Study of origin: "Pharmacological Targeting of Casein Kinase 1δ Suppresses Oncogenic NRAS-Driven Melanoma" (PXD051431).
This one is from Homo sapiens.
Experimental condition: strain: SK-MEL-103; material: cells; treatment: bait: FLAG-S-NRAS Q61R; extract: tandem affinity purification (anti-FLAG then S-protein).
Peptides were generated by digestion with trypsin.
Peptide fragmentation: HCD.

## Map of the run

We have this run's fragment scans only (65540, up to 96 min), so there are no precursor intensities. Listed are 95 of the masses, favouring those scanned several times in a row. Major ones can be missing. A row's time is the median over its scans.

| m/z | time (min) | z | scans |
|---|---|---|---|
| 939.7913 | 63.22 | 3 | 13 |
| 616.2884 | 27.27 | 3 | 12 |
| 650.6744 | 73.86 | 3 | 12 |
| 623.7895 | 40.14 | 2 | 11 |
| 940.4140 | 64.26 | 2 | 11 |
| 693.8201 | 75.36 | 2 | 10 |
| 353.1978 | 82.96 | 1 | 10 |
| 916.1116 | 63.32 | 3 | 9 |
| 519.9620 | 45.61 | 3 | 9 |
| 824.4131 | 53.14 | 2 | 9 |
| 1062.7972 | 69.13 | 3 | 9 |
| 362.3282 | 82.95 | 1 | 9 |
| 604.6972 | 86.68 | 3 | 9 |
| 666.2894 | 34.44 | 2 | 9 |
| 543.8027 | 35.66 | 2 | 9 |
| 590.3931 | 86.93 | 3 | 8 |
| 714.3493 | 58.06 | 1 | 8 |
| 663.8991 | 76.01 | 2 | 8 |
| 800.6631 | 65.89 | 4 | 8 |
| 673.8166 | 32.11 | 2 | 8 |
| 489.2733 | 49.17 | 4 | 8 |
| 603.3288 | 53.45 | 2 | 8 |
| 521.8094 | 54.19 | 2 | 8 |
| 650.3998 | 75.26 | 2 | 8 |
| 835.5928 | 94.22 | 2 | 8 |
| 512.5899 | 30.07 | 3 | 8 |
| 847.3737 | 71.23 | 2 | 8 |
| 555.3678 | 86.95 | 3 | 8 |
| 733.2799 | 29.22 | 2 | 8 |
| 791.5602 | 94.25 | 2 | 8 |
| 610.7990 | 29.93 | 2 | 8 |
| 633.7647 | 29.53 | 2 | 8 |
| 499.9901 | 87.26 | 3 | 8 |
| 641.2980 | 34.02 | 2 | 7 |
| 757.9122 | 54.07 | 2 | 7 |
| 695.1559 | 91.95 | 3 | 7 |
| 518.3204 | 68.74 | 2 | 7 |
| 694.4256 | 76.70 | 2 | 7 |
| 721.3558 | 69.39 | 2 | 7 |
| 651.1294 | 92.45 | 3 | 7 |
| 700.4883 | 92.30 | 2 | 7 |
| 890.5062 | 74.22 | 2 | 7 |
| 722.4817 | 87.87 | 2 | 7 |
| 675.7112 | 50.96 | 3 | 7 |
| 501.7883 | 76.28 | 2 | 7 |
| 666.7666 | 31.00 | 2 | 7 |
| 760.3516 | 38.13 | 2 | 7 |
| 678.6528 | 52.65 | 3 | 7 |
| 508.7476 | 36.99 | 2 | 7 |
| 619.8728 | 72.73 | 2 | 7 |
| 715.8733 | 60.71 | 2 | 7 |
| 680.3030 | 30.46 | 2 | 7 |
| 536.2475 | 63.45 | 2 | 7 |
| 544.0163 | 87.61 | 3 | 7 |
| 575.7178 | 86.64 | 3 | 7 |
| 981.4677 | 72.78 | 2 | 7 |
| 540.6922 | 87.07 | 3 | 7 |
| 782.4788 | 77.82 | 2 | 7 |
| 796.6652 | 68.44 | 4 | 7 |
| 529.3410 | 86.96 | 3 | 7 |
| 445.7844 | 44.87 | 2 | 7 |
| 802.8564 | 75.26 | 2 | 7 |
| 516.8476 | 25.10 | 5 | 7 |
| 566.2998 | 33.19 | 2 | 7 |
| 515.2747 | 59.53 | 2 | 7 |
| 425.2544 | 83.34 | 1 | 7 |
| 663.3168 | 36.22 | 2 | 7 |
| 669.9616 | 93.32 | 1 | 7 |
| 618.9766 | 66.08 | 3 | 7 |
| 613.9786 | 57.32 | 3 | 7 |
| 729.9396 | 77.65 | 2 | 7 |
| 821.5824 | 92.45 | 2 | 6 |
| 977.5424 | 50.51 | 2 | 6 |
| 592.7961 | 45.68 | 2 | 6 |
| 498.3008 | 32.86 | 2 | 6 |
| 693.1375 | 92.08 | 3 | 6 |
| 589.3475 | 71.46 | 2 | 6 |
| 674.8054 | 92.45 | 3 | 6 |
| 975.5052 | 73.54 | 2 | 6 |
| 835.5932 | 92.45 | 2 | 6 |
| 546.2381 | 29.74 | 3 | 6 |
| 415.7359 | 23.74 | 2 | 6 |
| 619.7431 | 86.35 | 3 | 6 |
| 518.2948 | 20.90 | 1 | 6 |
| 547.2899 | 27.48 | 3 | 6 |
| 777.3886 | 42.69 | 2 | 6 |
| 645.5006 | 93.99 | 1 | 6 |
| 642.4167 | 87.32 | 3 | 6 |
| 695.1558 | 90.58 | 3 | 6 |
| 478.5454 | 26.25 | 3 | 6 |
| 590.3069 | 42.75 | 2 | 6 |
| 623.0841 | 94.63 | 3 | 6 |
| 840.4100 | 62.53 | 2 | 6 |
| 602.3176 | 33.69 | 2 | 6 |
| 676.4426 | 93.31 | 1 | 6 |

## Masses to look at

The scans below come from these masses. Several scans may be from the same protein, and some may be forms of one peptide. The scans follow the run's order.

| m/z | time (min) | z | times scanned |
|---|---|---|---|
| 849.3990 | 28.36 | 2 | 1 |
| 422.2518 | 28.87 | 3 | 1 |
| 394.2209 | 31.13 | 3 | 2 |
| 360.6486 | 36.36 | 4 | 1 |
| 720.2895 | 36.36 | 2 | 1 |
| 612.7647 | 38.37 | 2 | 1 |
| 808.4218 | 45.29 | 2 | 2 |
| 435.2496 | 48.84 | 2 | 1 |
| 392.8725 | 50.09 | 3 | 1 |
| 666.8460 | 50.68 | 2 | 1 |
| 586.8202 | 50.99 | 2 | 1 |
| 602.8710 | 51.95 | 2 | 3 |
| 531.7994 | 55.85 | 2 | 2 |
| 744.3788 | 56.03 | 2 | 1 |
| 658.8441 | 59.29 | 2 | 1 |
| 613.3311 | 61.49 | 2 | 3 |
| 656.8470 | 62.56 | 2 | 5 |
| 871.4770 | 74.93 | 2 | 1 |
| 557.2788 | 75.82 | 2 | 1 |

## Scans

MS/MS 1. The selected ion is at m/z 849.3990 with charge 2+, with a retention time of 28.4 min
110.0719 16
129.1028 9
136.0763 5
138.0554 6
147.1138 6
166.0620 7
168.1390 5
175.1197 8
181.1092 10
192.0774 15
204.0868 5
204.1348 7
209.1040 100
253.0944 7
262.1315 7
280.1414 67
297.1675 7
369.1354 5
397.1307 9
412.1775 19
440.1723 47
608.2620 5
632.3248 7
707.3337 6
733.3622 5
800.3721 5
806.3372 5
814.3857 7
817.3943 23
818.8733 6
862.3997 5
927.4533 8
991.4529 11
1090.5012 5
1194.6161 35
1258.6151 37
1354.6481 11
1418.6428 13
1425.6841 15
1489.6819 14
Likeliest peptide: AHAC[+57.0215]PAVEETPM[+15.9949]NVR, probability 99%
Protein: Melatonin-related receptor (GPR50, Q13585)
Peak annotations:
110.0719  immonium H
175.1197  y1
181.1092  a2
209.1040  b2
262.1315  b3-H2O
280.1414  b3
369.1354  int HAC[+57.0215]
412.1775  a4
440.1723  b4
608.2620  b6
632.3248  y5
707.3337  b7
733.3622  y6
817.3943  precursor-CH4SO++
927.4533  y8-CH4SO
991.4529  y8
1194.6161  y11-CH4SO
1258.6151  y11
1354.6481  y12-CH4SO
1418.6428  y12
1425.6841  y13-CH4SO
1489.6819  y13

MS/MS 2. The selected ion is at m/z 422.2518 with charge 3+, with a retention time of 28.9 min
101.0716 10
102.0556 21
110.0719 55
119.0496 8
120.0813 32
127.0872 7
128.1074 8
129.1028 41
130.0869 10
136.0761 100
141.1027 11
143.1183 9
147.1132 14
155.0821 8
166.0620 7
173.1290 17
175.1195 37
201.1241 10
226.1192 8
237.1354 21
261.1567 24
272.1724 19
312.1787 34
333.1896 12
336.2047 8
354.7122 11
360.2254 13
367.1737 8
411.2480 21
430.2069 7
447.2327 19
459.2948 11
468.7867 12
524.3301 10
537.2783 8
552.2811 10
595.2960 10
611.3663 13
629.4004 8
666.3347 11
Likeliest peptide: VTQHAVGIVVNK, probability 99%
Protein: Large ribosomal subunit protein eL21 (RPL21, P46778)
Peak annotations:
101.0716  immonium Q
110.0719  immonium H
129.1028  y1-H2O
130.0869  y1-NH3
147.1132  y1
173.1290  a2
201.1241  b2
261.1567  y2
360.2254  y3
367.1737  int TQH
459.2948  y4
468.7867  y9++
537.2783  b5
629.4004  y6

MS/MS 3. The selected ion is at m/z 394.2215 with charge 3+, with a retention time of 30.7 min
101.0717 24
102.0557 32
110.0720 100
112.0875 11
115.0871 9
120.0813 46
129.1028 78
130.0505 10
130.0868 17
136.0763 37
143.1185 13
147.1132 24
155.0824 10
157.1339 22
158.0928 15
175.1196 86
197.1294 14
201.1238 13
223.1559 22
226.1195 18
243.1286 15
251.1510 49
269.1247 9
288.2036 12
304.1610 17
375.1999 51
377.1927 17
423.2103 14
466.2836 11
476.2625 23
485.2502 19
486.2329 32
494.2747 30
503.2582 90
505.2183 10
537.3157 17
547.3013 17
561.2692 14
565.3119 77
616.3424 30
Likeliest peptide: HLGSVAIQAER, probability 99%
Protein: Unconventional myosin-Vb (MYO5B, Q9ULV0)
Peak annotations:
101.0717  immonium Q
102.0557  immonium E
110.0720  immonium H
112.0875  immonium R-NH3
158.0928  y1-NH3
175.1196  y1
223.1559  a2
243.1286  y4-H2O++
251.1510  b2
304.1610  y2
375.1999  y3
377.1927  b4-H2O
476.2625  b5-H2O
485.2502  y4-H2O
486.2329  y4-NH3
494.2747  b5
503.2582  y4
537.3157  a6
547.3013  b6-H2O
565.3119  b6
616.3424  y5

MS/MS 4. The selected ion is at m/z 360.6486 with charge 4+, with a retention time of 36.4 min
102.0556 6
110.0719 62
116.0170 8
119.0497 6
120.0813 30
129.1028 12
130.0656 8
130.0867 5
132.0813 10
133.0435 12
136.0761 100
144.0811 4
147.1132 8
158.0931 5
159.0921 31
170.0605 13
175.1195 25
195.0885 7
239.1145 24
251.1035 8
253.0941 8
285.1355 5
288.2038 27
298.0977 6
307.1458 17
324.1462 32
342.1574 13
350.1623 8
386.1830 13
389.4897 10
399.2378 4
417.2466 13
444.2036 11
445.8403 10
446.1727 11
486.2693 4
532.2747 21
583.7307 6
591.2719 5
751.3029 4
Likeliest peptide: SWHDYC[+57.0215]FHC[+57.0215]K, probability 99%
Protein: a variant or close relative of Four and a half LIM domains protein 1 (FHL1, Q13642)
Peak annotations:
110.0719  immonium H
120.0813  immonium F
129.1028  y1-H2O
130.0867  y1-NH3
133.0435  immonium C(cam)
136.0761  immonium Y
147.1132  y1
159.0921  immonium W
251.1035  y5+++
253.0941  int HD
285.1355  int FH
298.0977  int HC[+57.0215]
307.1458  y2
324.1462  int WH
389.4897  y8+++
444.2036  y3
583.7307  y8++
591.2719  y4
751.3029  y5

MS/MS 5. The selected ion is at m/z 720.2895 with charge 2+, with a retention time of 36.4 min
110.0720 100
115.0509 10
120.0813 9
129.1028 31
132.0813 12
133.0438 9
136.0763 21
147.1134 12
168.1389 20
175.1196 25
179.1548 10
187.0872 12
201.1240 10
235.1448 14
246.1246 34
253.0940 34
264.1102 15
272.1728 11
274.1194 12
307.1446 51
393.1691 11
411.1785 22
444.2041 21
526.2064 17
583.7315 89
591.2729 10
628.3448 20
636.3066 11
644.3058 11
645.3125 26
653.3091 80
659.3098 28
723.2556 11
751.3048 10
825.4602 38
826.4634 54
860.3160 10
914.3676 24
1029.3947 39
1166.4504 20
The same neutral mass as scan 4, at another charge and at about the same time. Shared peaks include that scan's y1, y2, y3, y4, y5 and y8++.
Likeliest peptide: SWHDYC[+57.0215]FHC[+57.0215]K, probability 99%
Protein: a variant or close relative of Four and a half LIM domains protein 1 (FHL1, Q13642)
Peak annotations:
110.0720  immonium H
120.0813  immonium F
129.1028  y1-H2O
133.0438  immonium C(cam)
136.0763  immonium Y
147.1134  y1
246.1246  a2
253.0940  int HD
274.1194  b2
307.1446  y2
393.1691  b3-H2O
411.1785  b3
444.2041  y3
526.2064  b4
583.7315  y8++
591.2729  y4
751.3048  y5
914.3676  y6
1029.3947  y7
1166.4504  y8

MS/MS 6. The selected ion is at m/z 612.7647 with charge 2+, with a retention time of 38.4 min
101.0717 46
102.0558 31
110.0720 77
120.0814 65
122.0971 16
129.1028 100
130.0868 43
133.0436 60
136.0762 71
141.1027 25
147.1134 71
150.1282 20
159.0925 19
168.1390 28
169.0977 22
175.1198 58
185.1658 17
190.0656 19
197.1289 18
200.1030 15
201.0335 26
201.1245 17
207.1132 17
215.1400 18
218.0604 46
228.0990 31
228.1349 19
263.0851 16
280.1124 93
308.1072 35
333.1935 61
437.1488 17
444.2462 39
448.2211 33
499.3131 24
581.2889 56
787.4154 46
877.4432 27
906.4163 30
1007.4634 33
Likeliest peptide: GC[+57.0215]TGC[+57.0215]QIDWK, probability 99%
Protein: Nucleosome assembly protein 1-like 1 (NAP1L1, P55209)
Peak annotations:
101.0717  immonium Q
129.1028  y1-H2O
130.0868  y1-NH3
133.0436  immonium C(cam)
147.1134  y1
159.0925  immonium W
190.0656  a2
218.0604  b2
333.1935  y2
448.2211  y3
906.4163  y7
1007.4634  y8

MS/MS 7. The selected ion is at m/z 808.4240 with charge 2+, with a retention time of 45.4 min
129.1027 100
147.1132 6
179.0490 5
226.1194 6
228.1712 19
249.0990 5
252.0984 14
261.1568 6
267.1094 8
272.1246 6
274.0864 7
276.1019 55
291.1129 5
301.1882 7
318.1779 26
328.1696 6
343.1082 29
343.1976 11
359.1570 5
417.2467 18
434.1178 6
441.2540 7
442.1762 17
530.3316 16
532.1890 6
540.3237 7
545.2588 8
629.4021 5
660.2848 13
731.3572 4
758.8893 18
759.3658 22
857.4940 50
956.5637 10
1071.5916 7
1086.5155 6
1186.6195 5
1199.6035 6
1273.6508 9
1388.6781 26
Likeliest peptide: VKDSDDVPMVLVGNK, probability 99%
Protein: GTPase NRas (NRAS, P01111) (or a close relative)
Peak annotations:
129.1027  y1-H2O
147.1132  y1
228.1712  b2
261.1568  y2
318.1779  y3
328.1696  int VPM
343.1976  b3
417.2467  y4
441.2540  int PMVL
530.3316  y5
540.3237  int PMVLV
545.2588  b5
629.4021  y6
660.2848  b6
758.8893  y14++
857.4940  y8
956.5637  y9
1071.5916  y10
1086.5155  b10
1186.6195  y11
1199.6035  b11
1273.6508  y12
1388.6781  y13

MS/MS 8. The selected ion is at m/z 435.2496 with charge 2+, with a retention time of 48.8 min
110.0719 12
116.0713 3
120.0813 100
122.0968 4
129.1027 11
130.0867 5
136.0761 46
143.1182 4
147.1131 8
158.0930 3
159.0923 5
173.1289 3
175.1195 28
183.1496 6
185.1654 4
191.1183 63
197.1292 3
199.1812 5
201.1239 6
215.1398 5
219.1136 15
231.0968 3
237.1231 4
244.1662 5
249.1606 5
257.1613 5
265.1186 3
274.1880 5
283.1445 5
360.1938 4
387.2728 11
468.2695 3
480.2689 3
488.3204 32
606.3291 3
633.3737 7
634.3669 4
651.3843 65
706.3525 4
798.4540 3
Likeliest peptide: AFYTLVR, probability 99%
Protein: GTPase NRas (NRAS, P01111) (or a close relative)
Peak annotations:
120.0813  immonium F
136.0761  immonium Y
158.0930  y1-NH3
175.1195  y1
191.1183  a2
197.1292  int TL-H2O
215.1398  int TL
219.1136  b2
237.1231  int YT-CO
257.1613  y2-NH3
265.1186  int YT
274.1880  y2
387.2728  y3
488.3204  y4
633.3737  y5-H2O
651.3843  y5
798.4540  y6

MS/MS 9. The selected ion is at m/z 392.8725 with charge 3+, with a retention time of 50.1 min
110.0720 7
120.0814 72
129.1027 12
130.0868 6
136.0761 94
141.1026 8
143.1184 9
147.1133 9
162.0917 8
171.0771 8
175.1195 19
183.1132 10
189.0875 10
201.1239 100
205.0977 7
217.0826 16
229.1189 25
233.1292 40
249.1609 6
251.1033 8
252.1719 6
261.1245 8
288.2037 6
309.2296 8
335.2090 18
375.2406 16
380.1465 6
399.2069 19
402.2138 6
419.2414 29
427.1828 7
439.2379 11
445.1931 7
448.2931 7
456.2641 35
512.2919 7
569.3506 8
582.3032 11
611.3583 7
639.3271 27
Likeliest peptide: TVEDVM[+15.9949]TPLR, probability 90%
Protein: Metal transporter CNNM2 (CNNM2, Q9H8M5)
Peak annotations:
175.1195  y1
183.1132  b2-H2O
201.1239  b2
288.2037  y2
427.1828  b4-H2O
445.1931  b4

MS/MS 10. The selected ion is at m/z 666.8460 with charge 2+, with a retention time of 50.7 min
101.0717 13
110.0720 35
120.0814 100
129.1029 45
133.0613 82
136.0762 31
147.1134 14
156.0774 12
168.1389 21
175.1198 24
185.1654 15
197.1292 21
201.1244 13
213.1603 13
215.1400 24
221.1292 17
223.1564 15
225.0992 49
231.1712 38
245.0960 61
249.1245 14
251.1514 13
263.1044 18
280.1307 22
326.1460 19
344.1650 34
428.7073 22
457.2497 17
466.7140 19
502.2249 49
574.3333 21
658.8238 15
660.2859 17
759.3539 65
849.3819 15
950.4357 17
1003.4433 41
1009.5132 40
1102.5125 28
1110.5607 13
Likeliest peptide: VKDSDDVPM[+15.9949]VLV, probability 70%
Protein: GTPase NRas (NRAS, P01111) (or a close relative), if the peptide is right
Peak annotations:
213.1603  y2-H2O
231.1712  y2
344.1650  int VPM[+15.9949]
428.7073  b8++
457.2497  int PM[+15.9949]VL
502.2249  b9++
574.3333  y5
660.2859  b6
759.3539  b7
1003.4433  b9
1102.5125  b10

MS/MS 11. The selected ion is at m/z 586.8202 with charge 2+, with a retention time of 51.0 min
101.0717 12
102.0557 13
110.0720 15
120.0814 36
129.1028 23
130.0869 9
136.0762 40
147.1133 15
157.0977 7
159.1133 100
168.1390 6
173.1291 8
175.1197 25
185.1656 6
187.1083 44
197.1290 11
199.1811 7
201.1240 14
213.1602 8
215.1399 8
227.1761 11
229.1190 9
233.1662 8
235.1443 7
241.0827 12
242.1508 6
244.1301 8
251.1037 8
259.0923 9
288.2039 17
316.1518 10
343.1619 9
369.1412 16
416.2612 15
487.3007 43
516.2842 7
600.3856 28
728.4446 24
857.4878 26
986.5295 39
Likeliest peptide: SVEEQLAQLR, probability 99%
Protein: Keratin, type I cytoskeletal 16 (KRT16, P08779) (or a close relative), a common contaminant
Peak annotations:
101.0717  immonium Q
102.0557  immonium E
159.1133  a2
175.1197  y1
187.1083  b2
201.1240  int VE-CO
229.1190  int VE
241.0827  int EE-H2O
242.1508  int QL
259.0923  int EE
288.2039  y2
316.1518  b3
416.2612  y3
487.3007  y4
600.3856  y5
728.4446  y6
857.4878  y7
986.5295  y8

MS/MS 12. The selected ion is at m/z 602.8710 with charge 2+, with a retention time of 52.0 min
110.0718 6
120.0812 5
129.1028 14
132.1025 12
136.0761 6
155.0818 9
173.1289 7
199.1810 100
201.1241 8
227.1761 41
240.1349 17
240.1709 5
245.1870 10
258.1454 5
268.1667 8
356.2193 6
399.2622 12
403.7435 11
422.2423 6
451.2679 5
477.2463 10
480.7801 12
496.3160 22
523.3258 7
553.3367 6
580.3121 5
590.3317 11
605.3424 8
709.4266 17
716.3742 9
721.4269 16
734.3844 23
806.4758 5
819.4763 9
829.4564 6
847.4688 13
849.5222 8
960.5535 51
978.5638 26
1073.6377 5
Likeliest peptide: LLEKFSLVQK, probability 90%
Protein: Melanoma inhibitory activity protein 2 (MIA2, Q96PC5) (or a close relative)
Peak annotations:
120.0812  immonium F
129.1028  y1-H2O
173.1289  int SL-CO
199.1810  a2
201.1241  int SL
227.1761  b2
258.1454  y2-NH3
356.2193  b3
480.7801  y8-H2O++
721.4269  y6
849.5222  y7
960.5535  y8-H2O
978.5638  y8
1073.6377  y9-H2O

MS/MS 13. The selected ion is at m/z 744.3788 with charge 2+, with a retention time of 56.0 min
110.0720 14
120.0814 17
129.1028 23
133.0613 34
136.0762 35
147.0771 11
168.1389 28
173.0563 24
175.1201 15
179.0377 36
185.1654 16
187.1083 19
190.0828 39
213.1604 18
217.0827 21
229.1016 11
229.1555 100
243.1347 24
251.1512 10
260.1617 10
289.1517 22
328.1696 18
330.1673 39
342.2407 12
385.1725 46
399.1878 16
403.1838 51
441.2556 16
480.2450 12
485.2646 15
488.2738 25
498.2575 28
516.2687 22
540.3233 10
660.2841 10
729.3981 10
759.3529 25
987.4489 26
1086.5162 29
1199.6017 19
Relative to scan 7, this peptide measures about 128.09 Da lighter. Recurring here: that scan's b6, b10 and b11. Shifted by that mass: scan 7's y2 to 133.0613 (y1 here), y3 to 190.0828 (y2 here), y4 to 289.1517 (y3 here), y8 to 729.3981 (y7 here).
Likeliest peptide: VKDSDDVPMVLVGN, probability 99%
Protein: GTPase NRas (NRAS, P01111) (or a close relative)
Peak annotations:
133.0613  y1
173.0563  y2-NH3
190.0828  y2
289.1517  y3
328.1696  int VPM
441.2556  int PMVL
540.3233  int PMVLV
660.2841  b6
729.3981  y7
759.3529  b7
987.4489  b9
1086.5162  b10
1199.6017  b11

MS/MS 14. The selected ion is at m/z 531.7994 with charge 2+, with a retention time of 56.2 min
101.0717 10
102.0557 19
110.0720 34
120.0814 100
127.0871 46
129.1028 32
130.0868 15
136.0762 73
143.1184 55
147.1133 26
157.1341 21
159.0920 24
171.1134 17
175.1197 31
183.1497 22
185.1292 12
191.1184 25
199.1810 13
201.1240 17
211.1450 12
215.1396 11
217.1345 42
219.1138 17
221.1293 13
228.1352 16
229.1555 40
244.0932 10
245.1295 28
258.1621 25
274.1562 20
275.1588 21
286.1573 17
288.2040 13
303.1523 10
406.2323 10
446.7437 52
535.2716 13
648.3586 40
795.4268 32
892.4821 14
Likeliest peptide: GIPFIETSAK, probability 90%; GIPFLETSAK, probability 10%
The sequence fits with Ile and with Leu.
Protein: GTPase NRas (NRAS, P01111) (or a close relative)
Peak annotations, taking the likeliest candidate:
102.0557  immonium E
120.0814  immonium F
129.1028  y1-H2O
130.0868  y1-NH3
143.1184  a2
147.1133  y1
171.1134  b2
201.1240  y2-NH3
406.2323  y4
446.7437  y8++
535.2716  y5
648.3586  y6
795.4268  y7
892.4821  y8

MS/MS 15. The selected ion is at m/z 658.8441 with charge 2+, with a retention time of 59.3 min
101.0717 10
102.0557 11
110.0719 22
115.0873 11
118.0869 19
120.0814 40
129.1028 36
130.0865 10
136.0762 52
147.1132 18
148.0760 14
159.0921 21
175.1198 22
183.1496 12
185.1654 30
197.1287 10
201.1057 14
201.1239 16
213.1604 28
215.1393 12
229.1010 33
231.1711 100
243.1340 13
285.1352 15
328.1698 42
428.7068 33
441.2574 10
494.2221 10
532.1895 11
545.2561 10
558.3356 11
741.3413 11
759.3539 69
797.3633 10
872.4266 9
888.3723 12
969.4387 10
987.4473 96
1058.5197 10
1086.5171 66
Compared with scan 13, this peptide measures about 171.07 Da lighter. The peaks in common include scan 13's b7, b9 and b10. Moved by the same mass: that scan's y3 to 118.0869 (y1 here), y7 to 558.3356 (y5 here).
Likeliest peptide: VKDSDDVPMVLV, probability 99%
Protein: GTPase NRas (NRAS, P01111) (or a close relative)
Peak annotations:
118.0869  y1
197.1287  int VP
201.1057  int PM-CO
213.1604  y2-H2O
229.1010  int PM
231.1711  y2
328.1698  int VPM
428.7068  b8++
441.2574  int PMVL
494.2221  b9++
545.2561  b5
558.3356  y5
741.3413  b7-H2O
759.3539  b7
969.4387  b9-H2O
987.4473  b9
1058.5197  a10
1086.5171  b10

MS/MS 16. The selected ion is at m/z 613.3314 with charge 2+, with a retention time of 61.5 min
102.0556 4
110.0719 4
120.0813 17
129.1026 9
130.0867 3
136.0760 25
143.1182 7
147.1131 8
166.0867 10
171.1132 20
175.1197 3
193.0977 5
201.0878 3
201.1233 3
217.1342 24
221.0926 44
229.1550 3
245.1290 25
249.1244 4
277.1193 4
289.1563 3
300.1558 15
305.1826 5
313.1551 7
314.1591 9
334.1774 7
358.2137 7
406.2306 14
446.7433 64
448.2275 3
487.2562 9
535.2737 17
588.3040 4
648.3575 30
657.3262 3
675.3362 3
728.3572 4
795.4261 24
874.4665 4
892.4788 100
Compared with scan 14, this peptide measures about 163.06 Da heavier. The peaks in common include scan 14's y1, y4, y5, y6, y7, y8 and y8++. Moved by the same mass: that scan's b2 to 334.1774 (b3 here).
Likeliest peptide: YGIPFIETSAK, probability 99%
Protein: GTPase NRas (NRAS, P01111) (or a close relative)
Peak annotations:
102.0556  immonium E
120.0813  immonium F
129.1026  y1-H2O
130.0867  y1-NH3
136.0760  immonium Y
143.1182  int GI-CO
147.1131  y1
171.1132  int GI
193.0977  a2
201.1233  y2-NH3
217.1342  int PF-CO
221.0926  b2
245.1290  int PF
305.1826  y3
334.1774  b3
358.2137  int IPF
406.2306  y4
446.7433  y8++
487.2562  int PFIE
535.2737  y5
588.3040  int PFIET
648.3575  y6
675.3362  int PFIETS
795.4261  y7
874.4665  y8-H2O
892.4788  y8

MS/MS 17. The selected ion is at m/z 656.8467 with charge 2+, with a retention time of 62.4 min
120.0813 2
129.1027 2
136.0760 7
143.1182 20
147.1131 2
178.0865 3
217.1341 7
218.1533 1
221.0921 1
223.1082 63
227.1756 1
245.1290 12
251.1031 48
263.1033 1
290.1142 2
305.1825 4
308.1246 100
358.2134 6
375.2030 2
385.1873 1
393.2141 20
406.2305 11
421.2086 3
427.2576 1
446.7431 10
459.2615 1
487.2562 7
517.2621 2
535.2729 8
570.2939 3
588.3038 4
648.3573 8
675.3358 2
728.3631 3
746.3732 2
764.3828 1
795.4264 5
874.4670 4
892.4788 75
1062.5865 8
Against scan 16, this peptide measures about 87.03 Da heavier. Recurring here: that scan's y1, y3, y4, y5, y6, y7, y8 and y8++. Shifted by that mass: that scan's b2 to 308.1246 (b3 here), b3 to 421.2086 (b4 here).
Likeliest peptide: SYGIPFIETSAK, probability 99%
Protein: GTPase NRas (NRAS, P01111) (or a close relative)
Peak annotations:
120.0813  immonium F
129.1027  y1-H2O
136.0760  immonium Y
147.1131  y1
217.1341  int PF-CO
218.1533  y2
221.0921  int YG
223.1082  a2
245.1290  int PF
251.1031  b2
290.1142  b3-H2O
305.1825  y3
308.1246  b3
358.2134  int IPF
393.2141  a4
406.2305  y4
421.2086  b4
446.7431  y8++
487.2562  int PFIE
517.2621  y5-H2O
535.2729  y5
588.3038  int PFIET
648.3573  y6
675.3358  int PFIETS
795.4264  y7
874.4670  y8-H2O
892.4788  y8
1062.5865  y10

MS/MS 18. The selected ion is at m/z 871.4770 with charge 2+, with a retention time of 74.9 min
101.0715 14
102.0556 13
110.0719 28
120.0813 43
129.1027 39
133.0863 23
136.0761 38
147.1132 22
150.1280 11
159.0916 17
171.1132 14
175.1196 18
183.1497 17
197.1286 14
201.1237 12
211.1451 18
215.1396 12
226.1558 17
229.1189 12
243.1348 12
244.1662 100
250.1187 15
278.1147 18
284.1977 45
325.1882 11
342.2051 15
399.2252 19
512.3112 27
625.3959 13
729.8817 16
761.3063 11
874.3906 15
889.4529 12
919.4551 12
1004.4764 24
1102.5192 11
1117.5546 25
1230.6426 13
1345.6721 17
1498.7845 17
Likeliest peptide: LGILDLLDEEC[+57.0215]KVPK, probability 99%
Protein: Unconventional myosin-Vb (MYO5B, Q9ULV0)
Peak annotations:
102.0556  immonium E
129.1027  y1-H2O
147.1132  y1
171.1132  b2
197.1286  int VP
201.1237  int LD-CO
226.1558  y2-H2O
229.1189  int LD
244.1662  y2
284.1977  b3
342.2051  int ILD
399.2252  int GILD
512.3112  b5
625.3959  b6
729.8817  y12++
889.4529  y7
1004.4764  y8
1117.5546  y9
1230.6426  y10
1345.6721  y11
1498.7845  b13

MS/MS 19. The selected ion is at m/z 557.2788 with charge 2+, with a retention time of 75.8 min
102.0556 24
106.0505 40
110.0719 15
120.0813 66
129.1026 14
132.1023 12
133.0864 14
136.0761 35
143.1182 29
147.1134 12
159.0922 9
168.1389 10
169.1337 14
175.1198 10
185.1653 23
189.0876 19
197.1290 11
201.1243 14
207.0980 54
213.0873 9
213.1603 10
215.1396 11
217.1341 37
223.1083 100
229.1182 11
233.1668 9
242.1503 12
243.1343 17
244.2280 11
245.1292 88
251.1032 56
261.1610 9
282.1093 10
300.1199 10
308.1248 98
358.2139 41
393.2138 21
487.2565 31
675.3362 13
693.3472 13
Against scan 17, this peptide measures about 199.14 Da lighter. Shared peaks include scan 17's b2 and b3. Shifted by that mass: scan 17's y3 to 106.0505 (y1 here), y4 to 207.0980 (y2 here), y8 to 693.3472 (y6 here).
Likeliest peptide: SYGIPFIETS, probability 99%
Protein: GTPase NRas (NRAS, P01111) (or a close relative)
Peak annotations:
102.0556  immonium E
106.0505  y1
120.0813  immonium F
136.0761  immonium Y
189.0876  y2-H2O
207.0980  y2
215.1396  int IE-CO
217.1341  int PF-CO
223.1083  a2
233.1668  int FI-CO
243.1343  int IE
245.1292  int PF
251.1032  b2
261.1610  int FI
308.1248  b3
358.2139  int IPF
487.2565  int PFIE
675.3362  y6-H2O
693.3472  y6

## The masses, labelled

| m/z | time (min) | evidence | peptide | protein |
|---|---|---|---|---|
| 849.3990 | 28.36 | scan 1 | AHAC[+57.0215]PAVEETPM[+15.9949]NVR | GPR50 |
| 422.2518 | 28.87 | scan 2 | VTQHAVGIVVNK | RPL21 |
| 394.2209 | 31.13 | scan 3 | HLGSVAIQAER | MYO5B |
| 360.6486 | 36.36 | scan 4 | SWHDYC[+57.0215]FHC[+57.0215]K | a variant or close relative of FHL1 |
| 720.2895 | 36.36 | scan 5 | SWHDYC[+57.0215]FHC[+57.0215]K | a variant or close relative of FHL1 |
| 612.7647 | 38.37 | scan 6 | GC[+57.0215]TGC[+57.0215]QIDWK | NAP1L1 |
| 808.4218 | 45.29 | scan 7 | VKDSDDVPMVLVGNK | NRAS (or a close relative) |
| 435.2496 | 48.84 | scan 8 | AFYTLVR | NRAS (or a close relative) |
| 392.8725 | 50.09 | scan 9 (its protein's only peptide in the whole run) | TVEDVM[+15.9949]TPLR | CNNM2 (rests on one peptide) |
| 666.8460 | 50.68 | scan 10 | VKDSDDVPM[+15.9949]VLV (uncertain) | NRAS (or a close relative), if the peptide is right |
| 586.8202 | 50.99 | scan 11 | SVEEQLAQLR | KRT16 (or a close relative), a contaminant |
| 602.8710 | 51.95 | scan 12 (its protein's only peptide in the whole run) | LLEKFSLVQK | MIA2 (or a close relative) (rests on one peptide) |
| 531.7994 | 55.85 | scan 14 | GIPFIETSAK | NRAS (or a close relative) |
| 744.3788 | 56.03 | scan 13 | VKDSDDVPMVLVGN | NRAS (or a close relative) |
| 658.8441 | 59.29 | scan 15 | VKDSDDVPMVLV | NRAS (or a close relative) |
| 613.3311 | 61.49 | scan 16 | YGIPFIETSAK | NRAS (or a close relative) |
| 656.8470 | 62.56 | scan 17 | SYGIPFIETSAK | NRAS (or a close relative) |
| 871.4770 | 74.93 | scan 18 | LGILDLLDEEC[+57.0215]KVPK | MYO5B |
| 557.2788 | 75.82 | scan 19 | SYGIPFIETS | NRAS (or a close relative) |

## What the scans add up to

- Scans 3 and 18: 2 peptides of Unconventional myosin-Vb (MYO5B, Q9ULV0). These scans cover residues 334-344 and 504-518 of its 1848 residues.
- Scans 7, 8, 13, 14, 15, 16, 17 and 19: 8 peptides of GTPase NRas (NRAS, P01111). These scans cover residues 103-117, 136-147 and 155-161 of its 189 residues. Each could also come from a close relative. Scan 10 may belong here too.